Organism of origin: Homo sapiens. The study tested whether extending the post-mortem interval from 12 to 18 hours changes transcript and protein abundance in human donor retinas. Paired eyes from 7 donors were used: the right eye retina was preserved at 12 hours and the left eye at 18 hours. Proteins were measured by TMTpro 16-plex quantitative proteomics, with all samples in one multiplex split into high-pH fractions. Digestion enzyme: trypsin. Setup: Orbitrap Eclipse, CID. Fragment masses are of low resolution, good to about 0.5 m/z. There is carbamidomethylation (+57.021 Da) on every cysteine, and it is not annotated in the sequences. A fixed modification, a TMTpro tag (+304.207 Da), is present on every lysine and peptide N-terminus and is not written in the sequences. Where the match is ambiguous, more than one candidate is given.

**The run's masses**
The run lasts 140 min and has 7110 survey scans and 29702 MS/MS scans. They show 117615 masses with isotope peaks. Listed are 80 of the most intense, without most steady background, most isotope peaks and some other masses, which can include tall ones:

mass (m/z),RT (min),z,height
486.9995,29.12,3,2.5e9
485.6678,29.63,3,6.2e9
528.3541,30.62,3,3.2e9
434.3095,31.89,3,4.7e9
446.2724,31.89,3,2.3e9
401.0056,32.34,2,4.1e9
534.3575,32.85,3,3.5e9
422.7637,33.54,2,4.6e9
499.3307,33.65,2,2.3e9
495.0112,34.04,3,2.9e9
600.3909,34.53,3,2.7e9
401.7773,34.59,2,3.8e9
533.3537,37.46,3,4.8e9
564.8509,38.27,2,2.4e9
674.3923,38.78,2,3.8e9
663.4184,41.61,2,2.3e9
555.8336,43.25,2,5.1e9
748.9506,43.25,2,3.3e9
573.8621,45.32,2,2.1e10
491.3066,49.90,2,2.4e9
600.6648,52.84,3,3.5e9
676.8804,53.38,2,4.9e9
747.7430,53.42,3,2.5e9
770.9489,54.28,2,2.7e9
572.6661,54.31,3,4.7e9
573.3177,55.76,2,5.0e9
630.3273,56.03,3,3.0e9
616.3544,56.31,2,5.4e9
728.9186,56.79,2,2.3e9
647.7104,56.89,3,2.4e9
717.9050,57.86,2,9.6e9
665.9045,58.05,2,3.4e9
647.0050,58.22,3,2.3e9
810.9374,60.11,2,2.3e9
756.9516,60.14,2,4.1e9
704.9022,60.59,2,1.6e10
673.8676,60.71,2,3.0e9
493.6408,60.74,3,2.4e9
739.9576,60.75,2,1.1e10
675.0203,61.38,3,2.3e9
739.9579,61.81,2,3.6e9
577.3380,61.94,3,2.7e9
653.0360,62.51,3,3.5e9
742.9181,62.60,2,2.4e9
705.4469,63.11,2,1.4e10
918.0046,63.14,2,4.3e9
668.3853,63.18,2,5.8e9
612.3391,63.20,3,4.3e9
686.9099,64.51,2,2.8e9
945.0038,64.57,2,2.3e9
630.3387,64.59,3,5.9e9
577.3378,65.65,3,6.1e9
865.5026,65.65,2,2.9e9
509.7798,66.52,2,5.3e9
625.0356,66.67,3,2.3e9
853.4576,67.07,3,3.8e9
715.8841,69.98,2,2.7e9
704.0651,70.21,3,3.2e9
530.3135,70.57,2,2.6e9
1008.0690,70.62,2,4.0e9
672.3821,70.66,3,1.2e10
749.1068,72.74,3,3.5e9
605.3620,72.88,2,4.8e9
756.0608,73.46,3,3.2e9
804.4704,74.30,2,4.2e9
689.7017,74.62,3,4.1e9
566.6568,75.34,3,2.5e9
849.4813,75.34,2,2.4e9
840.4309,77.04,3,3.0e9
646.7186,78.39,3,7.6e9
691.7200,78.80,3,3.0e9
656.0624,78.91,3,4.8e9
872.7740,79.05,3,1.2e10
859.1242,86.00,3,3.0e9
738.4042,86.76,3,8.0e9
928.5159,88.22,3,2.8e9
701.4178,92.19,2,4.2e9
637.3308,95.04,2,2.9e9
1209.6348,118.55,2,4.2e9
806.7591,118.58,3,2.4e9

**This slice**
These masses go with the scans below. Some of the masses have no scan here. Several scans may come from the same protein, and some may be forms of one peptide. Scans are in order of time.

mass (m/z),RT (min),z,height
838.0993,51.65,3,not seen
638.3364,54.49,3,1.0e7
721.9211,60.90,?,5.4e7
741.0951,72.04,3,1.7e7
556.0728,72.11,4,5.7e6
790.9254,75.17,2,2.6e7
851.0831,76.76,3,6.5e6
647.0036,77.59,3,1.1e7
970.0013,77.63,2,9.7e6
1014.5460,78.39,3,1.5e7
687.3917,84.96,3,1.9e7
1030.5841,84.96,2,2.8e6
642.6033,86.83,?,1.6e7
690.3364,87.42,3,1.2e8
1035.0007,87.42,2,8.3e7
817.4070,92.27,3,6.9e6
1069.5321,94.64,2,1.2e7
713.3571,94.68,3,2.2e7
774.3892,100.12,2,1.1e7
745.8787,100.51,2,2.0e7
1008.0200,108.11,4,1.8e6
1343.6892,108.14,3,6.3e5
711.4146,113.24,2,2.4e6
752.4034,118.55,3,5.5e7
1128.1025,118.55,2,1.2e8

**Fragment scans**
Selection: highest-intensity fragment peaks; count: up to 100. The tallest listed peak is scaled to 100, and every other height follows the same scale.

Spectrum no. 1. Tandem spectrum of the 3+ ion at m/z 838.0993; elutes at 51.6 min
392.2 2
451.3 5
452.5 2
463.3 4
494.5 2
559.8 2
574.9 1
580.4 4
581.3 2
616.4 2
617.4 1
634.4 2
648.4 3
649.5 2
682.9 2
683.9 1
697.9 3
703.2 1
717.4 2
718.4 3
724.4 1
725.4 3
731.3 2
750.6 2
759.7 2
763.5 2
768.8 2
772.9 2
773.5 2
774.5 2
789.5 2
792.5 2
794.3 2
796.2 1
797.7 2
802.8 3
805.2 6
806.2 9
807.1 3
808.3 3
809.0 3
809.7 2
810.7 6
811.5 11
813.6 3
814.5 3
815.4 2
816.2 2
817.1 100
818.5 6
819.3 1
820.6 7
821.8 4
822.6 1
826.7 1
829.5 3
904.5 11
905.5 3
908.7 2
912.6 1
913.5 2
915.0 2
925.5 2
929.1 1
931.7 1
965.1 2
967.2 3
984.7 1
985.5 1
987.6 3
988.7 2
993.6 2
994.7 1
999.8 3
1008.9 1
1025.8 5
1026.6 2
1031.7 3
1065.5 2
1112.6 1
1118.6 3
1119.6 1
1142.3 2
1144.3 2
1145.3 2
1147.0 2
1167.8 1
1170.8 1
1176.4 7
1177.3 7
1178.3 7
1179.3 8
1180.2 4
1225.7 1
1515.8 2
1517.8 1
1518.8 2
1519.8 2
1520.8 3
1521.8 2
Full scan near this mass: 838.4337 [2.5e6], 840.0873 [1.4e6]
Top hit: SAPSADAPM[Oxidation]FVMGVNHEK
Reliability: highly likely, 85%
Competing matches: something else - less likely, 15%
What each peak is:
mz,ion
392.2,b1
451.3,y1
463.3,b2
580.4,y2
581.3,y2 M+1
648.4,b10^2
697.9,b11^2
717.4,y3
718.4,b5
763.5,b12^2
805.2,y11^2
904.5,b7
905.5,b7 M+1
967.2,b16^2
987.6,y6
988.7,y6 M+1
1031.7,b17^2
1118.6,y7
1119.6,y7 M+1

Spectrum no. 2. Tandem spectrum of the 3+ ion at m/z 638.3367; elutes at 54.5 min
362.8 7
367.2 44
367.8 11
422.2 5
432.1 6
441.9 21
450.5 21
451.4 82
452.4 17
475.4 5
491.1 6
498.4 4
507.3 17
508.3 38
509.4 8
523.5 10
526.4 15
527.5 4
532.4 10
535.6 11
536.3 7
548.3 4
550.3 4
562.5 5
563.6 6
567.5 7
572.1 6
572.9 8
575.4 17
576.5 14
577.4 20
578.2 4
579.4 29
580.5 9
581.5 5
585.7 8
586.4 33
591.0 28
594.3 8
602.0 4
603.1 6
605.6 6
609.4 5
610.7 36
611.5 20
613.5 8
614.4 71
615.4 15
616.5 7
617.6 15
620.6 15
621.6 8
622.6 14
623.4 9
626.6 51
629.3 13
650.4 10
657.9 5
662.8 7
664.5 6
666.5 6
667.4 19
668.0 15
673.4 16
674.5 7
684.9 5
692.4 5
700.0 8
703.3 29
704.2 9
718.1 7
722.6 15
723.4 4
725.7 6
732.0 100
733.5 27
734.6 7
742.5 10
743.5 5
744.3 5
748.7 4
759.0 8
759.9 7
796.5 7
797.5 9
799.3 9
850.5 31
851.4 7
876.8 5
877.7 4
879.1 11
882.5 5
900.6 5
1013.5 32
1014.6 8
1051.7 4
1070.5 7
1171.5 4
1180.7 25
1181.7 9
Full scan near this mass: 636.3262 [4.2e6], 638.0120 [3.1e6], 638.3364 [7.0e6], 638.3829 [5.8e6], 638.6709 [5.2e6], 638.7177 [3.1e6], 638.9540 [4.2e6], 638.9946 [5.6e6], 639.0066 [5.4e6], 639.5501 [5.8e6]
Top hit: TEEWYGTQYK
Reliability: almost certain, 99%
What each peak is:
mz,ion
451.4,y1
452.4,y1 M+1
507.3,b5^2 or a2
532.4,y6^2
577.4,b7-H2O^2
586.4,b7^2
614.4,y2
615.4,y2 M+1
650.4,b8^2
664.5,b3
732.0,b9^2
742.5,y3
743.5,y3 M+1
850.5,b4
851.4,b4 M+1
900.6,y5
1013.5,b5
1014.6,b5 M+1
1070.5,b6
1171.5,b7

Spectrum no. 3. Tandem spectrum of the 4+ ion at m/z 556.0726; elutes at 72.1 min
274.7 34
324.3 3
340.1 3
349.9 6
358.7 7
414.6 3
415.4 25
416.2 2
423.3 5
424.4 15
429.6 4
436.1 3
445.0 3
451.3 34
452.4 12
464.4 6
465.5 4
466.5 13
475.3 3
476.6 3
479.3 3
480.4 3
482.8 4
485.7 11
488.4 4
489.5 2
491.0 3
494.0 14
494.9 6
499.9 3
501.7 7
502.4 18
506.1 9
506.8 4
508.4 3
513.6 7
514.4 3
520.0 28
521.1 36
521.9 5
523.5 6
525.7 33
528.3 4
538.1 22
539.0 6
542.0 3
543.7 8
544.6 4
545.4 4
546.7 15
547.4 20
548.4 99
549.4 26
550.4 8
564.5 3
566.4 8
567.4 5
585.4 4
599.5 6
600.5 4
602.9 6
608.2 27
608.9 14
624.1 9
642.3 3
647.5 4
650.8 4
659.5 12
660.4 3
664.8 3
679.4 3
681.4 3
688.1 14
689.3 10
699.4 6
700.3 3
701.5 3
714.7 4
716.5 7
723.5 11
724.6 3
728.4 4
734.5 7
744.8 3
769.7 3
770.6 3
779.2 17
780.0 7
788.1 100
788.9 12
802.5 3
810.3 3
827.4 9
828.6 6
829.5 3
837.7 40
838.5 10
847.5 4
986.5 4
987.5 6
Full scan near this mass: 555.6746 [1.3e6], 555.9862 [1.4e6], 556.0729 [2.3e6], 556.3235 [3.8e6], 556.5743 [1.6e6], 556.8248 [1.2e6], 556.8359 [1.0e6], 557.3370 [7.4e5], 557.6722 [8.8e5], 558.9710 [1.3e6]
Top hit: GLATSLQNDLQEVPK
Reliability: almost certain, 99%
What each peak is:
mz,ion
274.7,y2^2
424.4,b6^2
451.3,y1
452.4,y1 M+1
475.3,b2
548.4,y2
549.4,y2 M+1
624.1,y8^2
659.5,b10^2
688.1,y9^2
723.5,b11^2
734.5,b5
779.2,b12-H2O^2 or y11-H2O^2
788.1,y11^2 or b12^2
837.7,b13^2
847.5,b6

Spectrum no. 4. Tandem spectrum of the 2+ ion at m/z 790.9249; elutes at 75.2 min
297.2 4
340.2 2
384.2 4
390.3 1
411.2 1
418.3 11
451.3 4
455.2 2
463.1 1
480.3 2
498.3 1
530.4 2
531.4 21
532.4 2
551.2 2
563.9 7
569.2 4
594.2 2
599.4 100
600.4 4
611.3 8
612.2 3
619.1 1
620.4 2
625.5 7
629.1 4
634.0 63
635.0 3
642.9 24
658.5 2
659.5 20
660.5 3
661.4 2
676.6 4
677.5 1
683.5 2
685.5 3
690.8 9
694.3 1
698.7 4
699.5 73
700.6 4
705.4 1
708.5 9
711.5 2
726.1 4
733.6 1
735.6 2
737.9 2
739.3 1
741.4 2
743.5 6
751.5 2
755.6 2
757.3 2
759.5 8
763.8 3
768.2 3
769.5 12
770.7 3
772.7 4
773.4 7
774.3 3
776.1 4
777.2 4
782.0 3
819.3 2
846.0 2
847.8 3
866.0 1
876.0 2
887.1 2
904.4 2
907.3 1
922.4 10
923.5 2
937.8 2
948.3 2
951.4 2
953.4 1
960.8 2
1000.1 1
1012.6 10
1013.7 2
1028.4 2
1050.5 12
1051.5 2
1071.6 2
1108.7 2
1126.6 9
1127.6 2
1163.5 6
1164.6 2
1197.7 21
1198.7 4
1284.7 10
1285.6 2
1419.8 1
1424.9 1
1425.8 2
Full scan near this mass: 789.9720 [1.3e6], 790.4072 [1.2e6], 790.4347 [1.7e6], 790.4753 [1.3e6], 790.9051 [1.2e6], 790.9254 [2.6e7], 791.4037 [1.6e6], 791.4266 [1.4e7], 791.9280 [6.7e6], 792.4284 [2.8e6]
Top hit: none found

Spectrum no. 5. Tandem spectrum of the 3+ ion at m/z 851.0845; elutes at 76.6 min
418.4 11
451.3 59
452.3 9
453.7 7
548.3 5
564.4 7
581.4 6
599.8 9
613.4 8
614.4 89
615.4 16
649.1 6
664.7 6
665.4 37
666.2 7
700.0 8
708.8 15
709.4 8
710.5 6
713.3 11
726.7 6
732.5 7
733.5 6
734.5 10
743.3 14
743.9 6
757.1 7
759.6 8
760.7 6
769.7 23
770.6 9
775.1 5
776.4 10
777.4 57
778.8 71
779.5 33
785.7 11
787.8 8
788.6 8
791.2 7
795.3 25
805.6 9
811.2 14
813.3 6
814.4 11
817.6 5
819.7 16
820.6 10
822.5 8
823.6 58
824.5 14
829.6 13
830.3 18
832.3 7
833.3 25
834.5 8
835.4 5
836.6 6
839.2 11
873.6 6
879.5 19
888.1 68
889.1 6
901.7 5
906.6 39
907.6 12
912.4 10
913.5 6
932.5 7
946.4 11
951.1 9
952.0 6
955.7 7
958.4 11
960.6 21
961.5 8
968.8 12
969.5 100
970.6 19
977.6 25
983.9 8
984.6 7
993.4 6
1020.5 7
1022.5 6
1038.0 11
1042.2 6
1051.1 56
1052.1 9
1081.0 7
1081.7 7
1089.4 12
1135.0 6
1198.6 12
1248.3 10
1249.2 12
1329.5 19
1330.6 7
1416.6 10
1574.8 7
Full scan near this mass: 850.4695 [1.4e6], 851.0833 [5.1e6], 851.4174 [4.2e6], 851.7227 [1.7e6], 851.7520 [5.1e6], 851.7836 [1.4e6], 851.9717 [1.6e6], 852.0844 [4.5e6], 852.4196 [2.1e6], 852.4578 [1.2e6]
Top hit: IYEEMNNMSSAAEYYK
Reliability: almost certain, 99%
What each peak is:
mz,ion
418.4,b1
451.3,y1
452.3,y1 M+1
581.4,b2
614.4,y2
615.4,y2 M+1
665.4,b8^2
700.0,b9-H2O^2
708.8,b9^2
734.5,y10^2
777.4,y3
778.8,b11-H2O^2
787.8,b11^2
814.4,b12-H2O^2
823.6,b12^2
888.1,b13^2
906.6,y4
907.6,y4 M+1
912.4,y13-H2O^2
969.5,b14^2
977.6,y5
1051.1,b15^2
1198.6,b7
1329.5,b8
1330.6,b8 M+1
1416.6,b9
1574.8,b11

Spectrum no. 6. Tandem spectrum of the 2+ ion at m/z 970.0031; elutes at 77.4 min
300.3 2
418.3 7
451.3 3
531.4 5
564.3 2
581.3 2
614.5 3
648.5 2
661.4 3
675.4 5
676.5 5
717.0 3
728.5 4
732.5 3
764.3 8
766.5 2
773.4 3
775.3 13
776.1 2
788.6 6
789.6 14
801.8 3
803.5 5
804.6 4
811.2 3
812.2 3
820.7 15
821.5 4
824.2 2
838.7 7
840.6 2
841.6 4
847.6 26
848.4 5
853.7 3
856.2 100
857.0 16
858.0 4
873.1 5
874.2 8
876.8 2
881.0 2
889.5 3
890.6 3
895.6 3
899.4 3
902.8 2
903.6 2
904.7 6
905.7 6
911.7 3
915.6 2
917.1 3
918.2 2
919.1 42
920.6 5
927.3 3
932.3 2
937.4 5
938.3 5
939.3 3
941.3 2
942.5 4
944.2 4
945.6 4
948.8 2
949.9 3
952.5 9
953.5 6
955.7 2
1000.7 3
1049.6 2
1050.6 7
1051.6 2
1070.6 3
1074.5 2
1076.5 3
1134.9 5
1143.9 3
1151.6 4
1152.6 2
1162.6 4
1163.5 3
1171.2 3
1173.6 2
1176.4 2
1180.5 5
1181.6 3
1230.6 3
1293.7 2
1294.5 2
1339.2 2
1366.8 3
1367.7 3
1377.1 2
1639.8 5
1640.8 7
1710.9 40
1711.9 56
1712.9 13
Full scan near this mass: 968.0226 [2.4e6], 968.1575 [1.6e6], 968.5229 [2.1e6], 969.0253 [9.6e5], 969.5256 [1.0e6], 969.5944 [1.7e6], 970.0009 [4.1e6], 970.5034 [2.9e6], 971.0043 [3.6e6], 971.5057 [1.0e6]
Top hit: IISNASCTTNCLAPL
Reliability: highly likely, 90%
What each peak is:
mz,ion
300.3,y3
418.3,b1
531.4,b2
732.5,b4
803.5,b5
889.5,y8
890.6,b6
1049.6,y9
1050.6,b7
1051.6,b7 M+1
1151.6,b8
1152.6,b8 M+1
1366.8,b10
1367.7,b10 M+1
1639.8,b12
1640.8,b12 M+1
1710.9,b13

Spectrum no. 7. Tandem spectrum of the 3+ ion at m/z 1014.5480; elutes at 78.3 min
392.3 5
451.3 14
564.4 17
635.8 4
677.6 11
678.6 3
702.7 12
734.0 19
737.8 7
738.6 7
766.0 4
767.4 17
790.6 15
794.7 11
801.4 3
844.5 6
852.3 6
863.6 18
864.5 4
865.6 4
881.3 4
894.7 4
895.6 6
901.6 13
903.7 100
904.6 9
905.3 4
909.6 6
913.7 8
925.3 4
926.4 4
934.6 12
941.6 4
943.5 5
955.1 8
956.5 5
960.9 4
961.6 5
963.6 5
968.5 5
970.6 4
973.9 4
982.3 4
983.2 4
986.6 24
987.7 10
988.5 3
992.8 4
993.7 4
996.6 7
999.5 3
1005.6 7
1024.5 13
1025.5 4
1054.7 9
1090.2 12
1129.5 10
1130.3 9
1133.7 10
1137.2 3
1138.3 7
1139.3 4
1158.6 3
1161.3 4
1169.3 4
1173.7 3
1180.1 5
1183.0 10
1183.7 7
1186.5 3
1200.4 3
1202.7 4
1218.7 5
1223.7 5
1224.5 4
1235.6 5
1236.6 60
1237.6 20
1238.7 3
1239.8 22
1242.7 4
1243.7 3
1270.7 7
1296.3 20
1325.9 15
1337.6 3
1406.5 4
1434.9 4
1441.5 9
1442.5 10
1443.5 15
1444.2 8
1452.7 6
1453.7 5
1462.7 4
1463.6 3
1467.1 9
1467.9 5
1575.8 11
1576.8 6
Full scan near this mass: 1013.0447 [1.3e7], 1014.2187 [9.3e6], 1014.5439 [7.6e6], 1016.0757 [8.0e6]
Top hit: SPYDQEPDPELPVHQAAWILK
Reliability: almost certain, 99%
What each peak is:
mz,ion
392.3,b1
451.3,y1
564.4,y2
677.6,y3
678.6,y3 M+1
734.0,y10^2
767.4,b4
790.6,y11^2
863.6,y4
864.5,y4 M+1
903.7,y13^2
934.6,y5
955.1,b14^2
1005.6,y6
1024.5,b6
1025.5,b6 M+1
1054.7,b16^2
1090.2,b17^2
1133.7,y7
1138.3,y17^2
1183.0,b18^2
1236.6,b8
1237.6,b8 M+1
1239.8,b19^2
1296.3,b20^2
1325.9,y20^2
1462.7,b10
1463.6,b10 M+1
1575.8,b11
1576.8,b11 M+1

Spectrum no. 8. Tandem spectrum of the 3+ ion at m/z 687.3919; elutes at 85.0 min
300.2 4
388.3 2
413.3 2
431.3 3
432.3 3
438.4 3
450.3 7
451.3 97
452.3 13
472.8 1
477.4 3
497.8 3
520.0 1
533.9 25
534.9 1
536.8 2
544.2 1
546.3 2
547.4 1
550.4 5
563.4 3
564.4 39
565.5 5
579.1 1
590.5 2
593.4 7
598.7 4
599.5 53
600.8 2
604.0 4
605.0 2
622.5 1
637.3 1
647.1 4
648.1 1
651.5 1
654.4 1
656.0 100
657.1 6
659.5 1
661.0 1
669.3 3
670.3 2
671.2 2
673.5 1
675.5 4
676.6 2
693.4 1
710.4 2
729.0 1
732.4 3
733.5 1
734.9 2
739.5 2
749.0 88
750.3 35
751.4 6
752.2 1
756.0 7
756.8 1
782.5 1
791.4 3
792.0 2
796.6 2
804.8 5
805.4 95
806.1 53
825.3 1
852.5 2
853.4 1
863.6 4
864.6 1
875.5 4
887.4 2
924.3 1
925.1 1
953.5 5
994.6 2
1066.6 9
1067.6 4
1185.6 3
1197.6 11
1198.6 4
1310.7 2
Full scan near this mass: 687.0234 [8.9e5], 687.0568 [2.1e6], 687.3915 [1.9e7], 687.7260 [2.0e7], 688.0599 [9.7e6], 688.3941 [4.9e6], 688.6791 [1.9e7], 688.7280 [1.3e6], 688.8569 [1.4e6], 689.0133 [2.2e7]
Top hit: ELYDQIMLGEIK
Reliability: almost certain, 99%
What each peak is:
mz,ion
432.3,y5^2
451.3,y1
452.3,y1 M+1
497.8,y6^2
533.9,b6^2
564.4,y2
565.5,y2 M+1
590.5,b7-H2O^2
599.5,b7^2
656.0,b8^2
732.4,y4-H2O
733.5,y4-H2O M+1
749.0,b10^2
750.3,y4
751.4,y4 M+1
796.6,b11-H2O^2
805.4,b11^2
863.6,y5
864.6,y5 M+1
953.5,b5
994.6,y6
1066.6,b6
1067.6,b6 M+1
1197.6,b7
1198.6,b7 M+1

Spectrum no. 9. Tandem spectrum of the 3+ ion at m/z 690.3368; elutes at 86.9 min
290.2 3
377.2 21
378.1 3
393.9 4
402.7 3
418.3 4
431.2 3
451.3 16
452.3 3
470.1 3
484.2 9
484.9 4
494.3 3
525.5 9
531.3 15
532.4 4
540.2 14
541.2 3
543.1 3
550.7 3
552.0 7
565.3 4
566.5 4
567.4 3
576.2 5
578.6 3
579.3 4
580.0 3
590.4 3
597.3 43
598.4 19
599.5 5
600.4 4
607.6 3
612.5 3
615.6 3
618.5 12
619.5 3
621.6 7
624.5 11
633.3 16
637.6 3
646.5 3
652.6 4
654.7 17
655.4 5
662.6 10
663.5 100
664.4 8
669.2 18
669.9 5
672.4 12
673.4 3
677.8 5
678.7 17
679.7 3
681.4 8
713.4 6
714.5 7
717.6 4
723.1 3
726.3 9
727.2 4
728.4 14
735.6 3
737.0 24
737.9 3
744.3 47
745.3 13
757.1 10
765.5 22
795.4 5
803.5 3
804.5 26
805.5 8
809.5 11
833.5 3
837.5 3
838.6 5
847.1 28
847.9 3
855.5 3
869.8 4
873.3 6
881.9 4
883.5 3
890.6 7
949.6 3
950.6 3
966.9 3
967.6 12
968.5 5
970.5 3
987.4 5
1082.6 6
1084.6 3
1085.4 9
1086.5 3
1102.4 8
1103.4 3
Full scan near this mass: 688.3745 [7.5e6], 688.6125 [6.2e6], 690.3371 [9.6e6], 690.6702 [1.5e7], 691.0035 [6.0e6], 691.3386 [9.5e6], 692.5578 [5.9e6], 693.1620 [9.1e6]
Top hit: LISWYDNEFGYSN[Deamidated]R
Reliability: almost certain, 98%
What each peak is:
mz,ion
290.2,y2
377.2,y3
378.1,y3 M+1
418.3,b1
531.3,b2
532.4,b2 M+1
540.2,y4
541.2,y4 M+1
579.3,y5-H2O
597.3,y5
598.4,y5 M+1
618.5,b3
619.5,b3 M+1
633.3,y10^2
663.5,b8^2
726.3,y11^2 or y6-H2O
737.0,b9^2
744.3,y6
745.3,y6 M+1
765.5,b10^2
804.5,b4
805.5,b4 M+1
847.1,b11^2
873.3,y7
967.6,b5
968.5,b5 M+1
987.4,y8
1082.6,b6
1085.4,y9-NH3
1086.5,y9-NH3 M+1
1102.4,y9
1103.4,y9 M+1

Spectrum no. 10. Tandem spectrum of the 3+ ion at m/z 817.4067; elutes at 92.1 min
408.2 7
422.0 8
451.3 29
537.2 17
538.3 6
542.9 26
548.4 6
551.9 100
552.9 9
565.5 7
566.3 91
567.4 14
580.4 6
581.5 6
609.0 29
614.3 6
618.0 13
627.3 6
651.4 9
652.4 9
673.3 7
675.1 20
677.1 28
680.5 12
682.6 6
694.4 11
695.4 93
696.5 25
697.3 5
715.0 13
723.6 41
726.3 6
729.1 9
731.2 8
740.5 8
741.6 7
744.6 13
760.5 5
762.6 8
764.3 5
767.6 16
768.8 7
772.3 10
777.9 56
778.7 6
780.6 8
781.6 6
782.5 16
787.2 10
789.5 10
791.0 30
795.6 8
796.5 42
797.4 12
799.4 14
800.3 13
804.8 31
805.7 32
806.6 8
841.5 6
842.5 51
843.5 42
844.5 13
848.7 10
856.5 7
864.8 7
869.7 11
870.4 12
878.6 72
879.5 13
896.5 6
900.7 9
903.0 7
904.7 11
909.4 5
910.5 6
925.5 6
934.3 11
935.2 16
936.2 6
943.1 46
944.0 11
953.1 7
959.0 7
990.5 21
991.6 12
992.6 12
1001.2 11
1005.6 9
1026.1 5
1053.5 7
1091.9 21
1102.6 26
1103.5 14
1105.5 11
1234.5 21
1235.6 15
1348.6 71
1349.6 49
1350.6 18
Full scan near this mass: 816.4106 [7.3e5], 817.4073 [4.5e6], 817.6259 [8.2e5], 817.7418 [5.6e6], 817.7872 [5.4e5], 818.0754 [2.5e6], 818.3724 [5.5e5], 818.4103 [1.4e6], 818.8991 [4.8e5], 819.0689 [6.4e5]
Top hit: IDFYFDENPYFEN[Deamidated]K
Reliability: almost certain, 99%
What each peak is:
mz,ion
451.3,y1
548.4,y2-H2O
551.9,y6^2
566.3,y2
567.4,y2 M+1
609.0,y7^2 or b7-H2O^2
618.0,b7^2
652.4,a3
673.3,y8^2
675.1,b8^2
680.5,b3
695.4,y3
696.5,y3 M+1
723.6,b9^2
731.2,y9^2
804.8,b10^2 or y10^2
842.5,y4
878.6,b11^2
943.1,b12^2
990.5,b5
991.6,b5 M+1
1005.6,y5
1102.6,y6
1103.5,y6 M+1
1105.5,b6
1234.5,b7
1235.6,b7 M+1
1348.6,b8
1349.6,b8 M+1

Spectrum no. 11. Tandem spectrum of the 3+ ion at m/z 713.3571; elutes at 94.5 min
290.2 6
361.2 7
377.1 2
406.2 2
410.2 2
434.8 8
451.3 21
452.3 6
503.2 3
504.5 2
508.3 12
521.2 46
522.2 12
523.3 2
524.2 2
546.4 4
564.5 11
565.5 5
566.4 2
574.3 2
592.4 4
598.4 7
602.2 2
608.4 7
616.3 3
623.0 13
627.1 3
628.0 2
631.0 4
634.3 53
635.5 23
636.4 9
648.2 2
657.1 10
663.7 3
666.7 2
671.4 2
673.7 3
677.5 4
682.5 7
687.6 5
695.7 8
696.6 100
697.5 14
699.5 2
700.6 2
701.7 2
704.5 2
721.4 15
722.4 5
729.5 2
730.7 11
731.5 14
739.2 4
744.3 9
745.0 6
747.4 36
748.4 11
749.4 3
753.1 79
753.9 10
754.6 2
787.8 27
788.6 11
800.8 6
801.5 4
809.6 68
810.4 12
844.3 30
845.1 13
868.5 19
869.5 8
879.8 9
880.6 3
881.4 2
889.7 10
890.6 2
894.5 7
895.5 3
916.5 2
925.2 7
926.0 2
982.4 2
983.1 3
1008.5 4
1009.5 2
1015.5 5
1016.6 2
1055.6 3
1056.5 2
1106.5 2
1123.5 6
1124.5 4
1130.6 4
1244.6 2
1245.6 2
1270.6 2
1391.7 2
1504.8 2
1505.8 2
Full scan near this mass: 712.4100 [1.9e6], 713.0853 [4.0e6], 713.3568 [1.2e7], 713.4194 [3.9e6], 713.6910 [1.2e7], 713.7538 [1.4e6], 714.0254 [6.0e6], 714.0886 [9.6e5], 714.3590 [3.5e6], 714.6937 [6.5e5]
Top hit: TSDIFFDNFIICADR
Reliability: almost certain, 99%
What each peak is:
mz,ion
290.2,y2
361.2,y3
503.2,y4-H2O
508.3,b6^2
521.2,y4
522.2,y4 M+1
608.4,b3
616.3,y5-H2O
623.0,b8^2
634.3,y5
635.5,y5 M+1
696.6,b9^2
721.4,b4
722.4,b4 M+1
747.4,y6
748.4,y6 M+1
753.1,b10^2
809.6,b11^2
868.5,b5
869.5,b5 M+1
889.7,b12^2
894.5,y7
895.5,y7 M+1
1008.5,y8
1009.5,y8 M+1
1015.5,b6
1016.6,b6 M+1
1123.5,y9
1124.5,y9 M+1
1130.6,b7
1244.6,b8
1270.6,y10
1391.7,b9
1504.8,b10
1505.8,b10 M+1

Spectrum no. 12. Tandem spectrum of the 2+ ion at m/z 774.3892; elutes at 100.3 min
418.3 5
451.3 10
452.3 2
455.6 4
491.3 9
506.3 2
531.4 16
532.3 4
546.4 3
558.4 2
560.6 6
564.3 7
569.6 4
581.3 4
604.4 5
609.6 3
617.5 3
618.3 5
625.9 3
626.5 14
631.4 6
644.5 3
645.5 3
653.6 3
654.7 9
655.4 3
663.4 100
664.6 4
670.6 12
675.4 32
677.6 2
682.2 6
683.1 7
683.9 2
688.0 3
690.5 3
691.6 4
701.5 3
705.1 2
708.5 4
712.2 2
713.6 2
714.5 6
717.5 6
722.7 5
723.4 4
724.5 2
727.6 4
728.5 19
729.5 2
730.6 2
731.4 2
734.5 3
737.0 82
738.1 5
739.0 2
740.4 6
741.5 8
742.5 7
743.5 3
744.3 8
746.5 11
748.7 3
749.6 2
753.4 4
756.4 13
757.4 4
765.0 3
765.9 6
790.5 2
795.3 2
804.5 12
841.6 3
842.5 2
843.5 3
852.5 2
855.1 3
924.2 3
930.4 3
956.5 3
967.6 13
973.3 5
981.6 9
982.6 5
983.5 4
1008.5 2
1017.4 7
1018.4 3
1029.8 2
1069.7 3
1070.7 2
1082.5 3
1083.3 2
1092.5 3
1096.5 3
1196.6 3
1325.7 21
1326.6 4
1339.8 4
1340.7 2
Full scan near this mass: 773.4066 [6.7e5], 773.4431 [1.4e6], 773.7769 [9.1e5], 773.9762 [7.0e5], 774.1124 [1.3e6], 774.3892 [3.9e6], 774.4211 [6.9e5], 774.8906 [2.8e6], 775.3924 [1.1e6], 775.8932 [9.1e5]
Against scan 9, this peptide measures about 521.22 Da lighter. The peaks in common include that scan's b1, b2, b3, b4, b5 and b6. Shifted by that mass: scan 9's y9 to 581.3 (y5 here).
Top hit: LISWYDNEFG
Reliability: highly likely, 90%
What each peak is:
mz,ion
418.3,b1
531.4,b2
532.3,b2 M+1
581.3,y5
618.3,b3
744.3,y6
804.5,b4
930.4,y7
967.6,b5
1017.4,y8
1018.4,y8 M+1
1082.5,b6
1083.3,b6 M+1
1196.6,b7
1325.7,b8
1326.6,b8 M+1

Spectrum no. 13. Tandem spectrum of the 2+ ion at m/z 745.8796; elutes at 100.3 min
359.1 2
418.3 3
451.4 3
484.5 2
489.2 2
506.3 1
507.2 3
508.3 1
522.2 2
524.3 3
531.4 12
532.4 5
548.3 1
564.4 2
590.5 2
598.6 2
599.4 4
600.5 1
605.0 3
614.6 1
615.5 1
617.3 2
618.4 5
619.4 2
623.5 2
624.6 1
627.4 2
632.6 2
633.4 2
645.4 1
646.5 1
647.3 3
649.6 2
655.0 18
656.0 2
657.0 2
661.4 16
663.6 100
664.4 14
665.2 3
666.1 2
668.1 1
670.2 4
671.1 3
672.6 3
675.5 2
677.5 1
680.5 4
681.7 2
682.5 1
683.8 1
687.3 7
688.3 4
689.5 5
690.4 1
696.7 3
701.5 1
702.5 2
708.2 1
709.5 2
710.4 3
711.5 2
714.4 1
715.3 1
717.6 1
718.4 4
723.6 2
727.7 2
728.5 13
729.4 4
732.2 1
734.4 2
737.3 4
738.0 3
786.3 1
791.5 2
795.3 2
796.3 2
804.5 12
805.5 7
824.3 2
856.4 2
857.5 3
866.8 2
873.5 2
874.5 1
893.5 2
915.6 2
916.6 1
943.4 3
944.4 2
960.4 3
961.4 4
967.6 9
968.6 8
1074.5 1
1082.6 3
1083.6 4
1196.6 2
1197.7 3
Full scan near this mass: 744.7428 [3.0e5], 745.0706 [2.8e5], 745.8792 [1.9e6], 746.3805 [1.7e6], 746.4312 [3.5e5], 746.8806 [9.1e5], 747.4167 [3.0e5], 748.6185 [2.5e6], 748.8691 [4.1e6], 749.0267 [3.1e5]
Relative to scan 12, the neutral mass is about 57.02 Da lighter. Shared peaks include that scan's b1, b2, b3, b4, b5, b6 and b7. Shifted by that mass: that scan's y5 to 524.3 (y4 here), y6 to 687.3 (y5 here), y8 to 960.4 (y7 here).
Top hit: LISWYDNEF
Reliability: almost certain, 99%
What each peak is:
mz,ion
418.3,b1
507.2,y4-NH3
508.3,y4-NH3 M+1
524.3,y4
531.4,b2
532.4,b2 M+1
590.5,a3
618.4,b3
619.4,b3 M+1
670.2,y5-NH3
687.3,y5
804.5,b4
805.5,b4 M+1
943.4,y7-NH3
944.4,y7-NH3 M+1
960.4,y7
967.6,b5
1082.6,b6
1196.6,b7

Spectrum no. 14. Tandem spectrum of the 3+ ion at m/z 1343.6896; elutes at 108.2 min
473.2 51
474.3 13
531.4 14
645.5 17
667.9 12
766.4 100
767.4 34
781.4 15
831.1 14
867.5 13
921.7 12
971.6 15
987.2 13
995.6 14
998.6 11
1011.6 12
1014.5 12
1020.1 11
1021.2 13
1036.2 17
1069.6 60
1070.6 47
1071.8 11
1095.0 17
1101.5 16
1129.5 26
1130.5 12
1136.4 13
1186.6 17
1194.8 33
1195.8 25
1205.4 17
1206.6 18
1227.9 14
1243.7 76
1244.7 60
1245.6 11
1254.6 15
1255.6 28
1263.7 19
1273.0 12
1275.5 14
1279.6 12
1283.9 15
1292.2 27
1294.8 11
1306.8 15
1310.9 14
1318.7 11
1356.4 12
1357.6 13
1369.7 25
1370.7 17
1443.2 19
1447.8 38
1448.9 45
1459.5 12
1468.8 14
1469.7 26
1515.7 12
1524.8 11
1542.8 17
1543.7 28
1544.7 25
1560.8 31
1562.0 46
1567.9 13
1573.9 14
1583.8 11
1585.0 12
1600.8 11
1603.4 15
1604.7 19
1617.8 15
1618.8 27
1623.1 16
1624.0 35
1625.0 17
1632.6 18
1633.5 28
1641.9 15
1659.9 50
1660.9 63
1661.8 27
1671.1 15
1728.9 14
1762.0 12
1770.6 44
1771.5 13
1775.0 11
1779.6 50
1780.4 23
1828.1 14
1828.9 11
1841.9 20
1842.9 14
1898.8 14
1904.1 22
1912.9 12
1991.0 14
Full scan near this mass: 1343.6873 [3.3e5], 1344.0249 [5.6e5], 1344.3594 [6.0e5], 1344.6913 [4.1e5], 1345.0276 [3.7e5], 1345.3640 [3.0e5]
Top hit: ILNPDNSFEILVDQSVVNSGNLLNDM[Oxidation]TPPVNPSR
Reliability: almost certain, 98%
What each peak is:
mz,ion
473.2,y4
474.3,y4 M+1
531.4,b2
645.5,b3
766.4,y7
767.4,y7 M+1
867.5,y8
921.7,y17^2
971.6,b6
1014.5,y9
1129.5,y10
1130.5,y10 M+1
1243.7,y11
1244.7,y11 M+1
1447.8,b10
1469.7,y13
1560.8,b11
1583.8,y14
1632.6,b27^2
1641.9,b12-H2O
1659.9,b12
1660.9,b12 M+1
1775.0,b13
1841.9,y17
1842.9,y17 M+1

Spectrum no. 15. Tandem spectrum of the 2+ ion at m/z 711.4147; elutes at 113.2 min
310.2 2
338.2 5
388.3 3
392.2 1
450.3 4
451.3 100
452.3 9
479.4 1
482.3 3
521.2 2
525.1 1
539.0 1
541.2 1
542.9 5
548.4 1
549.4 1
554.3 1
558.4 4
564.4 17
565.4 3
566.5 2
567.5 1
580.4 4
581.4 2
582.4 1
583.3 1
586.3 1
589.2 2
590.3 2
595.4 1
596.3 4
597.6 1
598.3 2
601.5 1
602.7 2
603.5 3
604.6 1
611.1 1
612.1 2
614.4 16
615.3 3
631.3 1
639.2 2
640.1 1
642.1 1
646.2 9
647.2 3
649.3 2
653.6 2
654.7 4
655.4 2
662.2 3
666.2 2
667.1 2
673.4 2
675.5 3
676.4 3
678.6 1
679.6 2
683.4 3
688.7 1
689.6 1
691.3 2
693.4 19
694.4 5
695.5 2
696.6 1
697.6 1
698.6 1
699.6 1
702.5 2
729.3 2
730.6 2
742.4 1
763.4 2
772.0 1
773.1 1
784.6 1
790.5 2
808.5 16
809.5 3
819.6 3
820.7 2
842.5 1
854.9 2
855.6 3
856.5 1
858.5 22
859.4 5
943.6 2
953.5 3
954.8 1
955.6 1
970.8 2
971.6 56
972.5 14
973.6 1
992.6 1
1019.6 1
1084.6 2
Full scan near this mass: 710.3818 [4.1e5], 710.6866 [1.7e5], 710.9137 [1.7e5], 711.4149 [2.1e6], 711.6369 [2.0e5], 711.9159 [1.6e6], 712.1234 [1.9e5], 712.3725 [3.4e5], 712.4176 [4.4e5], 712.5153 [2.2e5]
Top hit: unassigned

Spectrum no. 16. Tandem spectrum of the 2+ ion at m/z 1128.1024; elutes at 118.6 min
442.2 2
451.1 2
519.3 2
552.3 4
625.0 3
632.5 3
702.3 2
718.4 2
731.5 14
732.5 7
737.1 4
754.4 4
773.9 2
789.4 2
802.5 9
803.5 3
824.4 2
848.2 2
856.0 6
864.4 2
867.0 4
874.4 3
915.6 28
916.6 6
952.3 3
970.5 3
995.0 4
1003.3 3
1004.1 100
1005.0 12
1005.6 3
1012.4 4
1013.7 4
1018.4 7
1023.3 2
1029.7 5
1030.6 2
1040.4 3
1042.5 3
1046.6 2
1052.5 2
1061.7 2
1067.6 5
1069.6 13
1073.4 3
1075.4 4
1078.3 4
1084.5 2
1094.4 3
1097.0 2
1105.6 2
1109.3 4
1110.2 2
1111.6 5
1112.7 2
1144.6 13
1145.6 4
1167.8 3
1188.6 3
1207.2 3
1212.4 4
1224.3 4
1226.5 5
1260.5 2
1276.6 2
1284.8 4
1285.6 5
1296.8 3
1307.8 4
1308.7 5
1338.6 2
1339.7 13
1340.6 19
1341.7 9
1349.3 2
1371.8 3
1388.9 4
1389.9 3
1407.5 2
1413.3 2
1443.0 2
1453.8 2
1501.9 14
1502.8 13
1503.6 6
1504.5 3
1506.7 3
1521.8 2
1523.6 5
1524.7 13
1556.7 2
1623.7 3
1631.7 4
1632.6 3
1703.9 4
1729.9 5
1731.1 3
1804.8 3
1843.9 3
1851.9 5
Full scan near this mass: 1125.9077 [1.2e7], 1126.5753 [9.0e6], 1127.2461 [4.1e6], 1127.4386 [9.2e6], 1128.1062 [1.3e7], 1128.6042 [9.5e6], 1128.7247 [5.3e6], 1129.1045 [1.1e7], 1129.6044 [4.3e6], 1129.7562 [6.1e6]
Top hit: VDIVAINDPFIDLNYMV
Reliability: almost certain, 99%
What each peak is:
mz,ion
519.3,b2
632.5,b3
731.5,b4
732.5,b4 M+1
754.4,y6
802.5,b5
803.5,b5 M+1
915.6,b6
916.6,b6 M+1
1004.1,b15^2
1029.7,b7
1030.6,b7 M+1
1111.6,y9
1112.7,y9 M+1
1144.6,b8
1145.6,b8 M+1
1226.5,y10
1340.6,y11
1341.7,y11 M+1
1371.8,b10-NH3
1388.9,b10
1389.9,b10 M+1
1501.9,b11
1502.8,b11 M+1
1506.7,y13-H2O
1524.7,y13
1623.7,y14
1729.9,b13
1731.1,b13 M+1
1843.9,b14
1851.9,y16

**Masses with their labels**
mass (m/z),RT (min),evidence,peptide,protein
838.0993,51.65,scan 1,SAPSADAPM[Oxidation]FVMGVNHEK,GAPDH
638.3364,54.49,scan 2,TEEWYGTQYK,IDE
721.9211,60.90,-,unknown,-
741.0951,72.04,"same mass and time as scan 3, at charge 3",GLATSLQNDLQEVPK,SPART
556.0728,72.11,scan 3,GLATSLQNDLQEVPK,SPART
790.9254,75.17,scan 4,unknown,-
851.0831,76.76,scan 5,IYEEMNNMSSAAEYYK,TTC8
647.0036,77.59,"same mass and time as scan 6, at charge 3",IISNASCTTNCLAPL,GAPDH
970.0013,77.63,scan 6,IISNASCTTNCLAPL,GAPDH
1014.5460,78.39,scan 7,SPYDQEPDPELPVHQAAWILK,TTC8
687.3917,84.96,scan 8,ELYDQIMLGEIK,SLC27A6
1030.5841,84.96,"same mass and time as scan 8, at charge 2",ELYDQIMLGEIK,SLC27A6
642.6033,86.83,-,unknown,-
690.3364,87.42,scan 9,LISWYDNEFGYSN[Deamidated]R,GAPDH
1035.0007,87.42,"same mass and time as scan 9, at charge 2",LISWYDNEFGYSN[Deamidated]R,GAPDH
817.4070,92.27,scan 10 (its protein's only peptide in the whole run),IDFYFDENPYFEN[Deamidated]K,SET (or a close relative) (rests on one peptide)
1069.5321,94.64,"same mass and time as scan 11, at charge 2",TSDIFFDNFIICADR,CANX
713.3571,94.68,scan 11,TSDIFFDNFIICADR,CANX
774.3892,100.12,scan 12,LISWYDNEFG,GAPDH
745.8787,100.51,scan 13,LISWYDNEF,GAPDH
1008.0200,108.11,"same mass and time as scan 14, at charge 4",ILNPDNSFEILVDQSVVNSGNLLNDM[Oxidation]TPPVNPSR,CANX
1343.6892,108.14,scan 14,ILNPDNSFEILVDQSVVNSGNLLNDM[Oxidation]TPPVNPSR,CANX
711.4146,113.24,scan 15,unknown,-
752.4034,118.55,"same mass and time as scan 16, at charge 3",VDIVAINDPFIDLNYMV,GAPDH
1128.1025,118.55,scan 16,VDIVAINDPFIDLNYMV,GAPDH

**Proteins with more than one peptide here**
- Scans 1, 6, 9, 12, 13 and 16: 6 peptides of Glyceraldehyde-3-phosphate dehydrogenase (GAPDH, P04406). These scans cover residues 28-44, 122-139, 146-160 and 310-323 of its 335 residues.
- Scans 5 and 7: 2 peptides of Tetratricopeptide repeat protein 8 (TTC8, Q8TAM2). These scans cover residues 34-54 and 327-342 of its 541 residues.
- Scans 11 and 14: 2 peptides of Calnexin (CANX, P27824). These scans cover residues 241-274 and 430-444 of its 592 residues.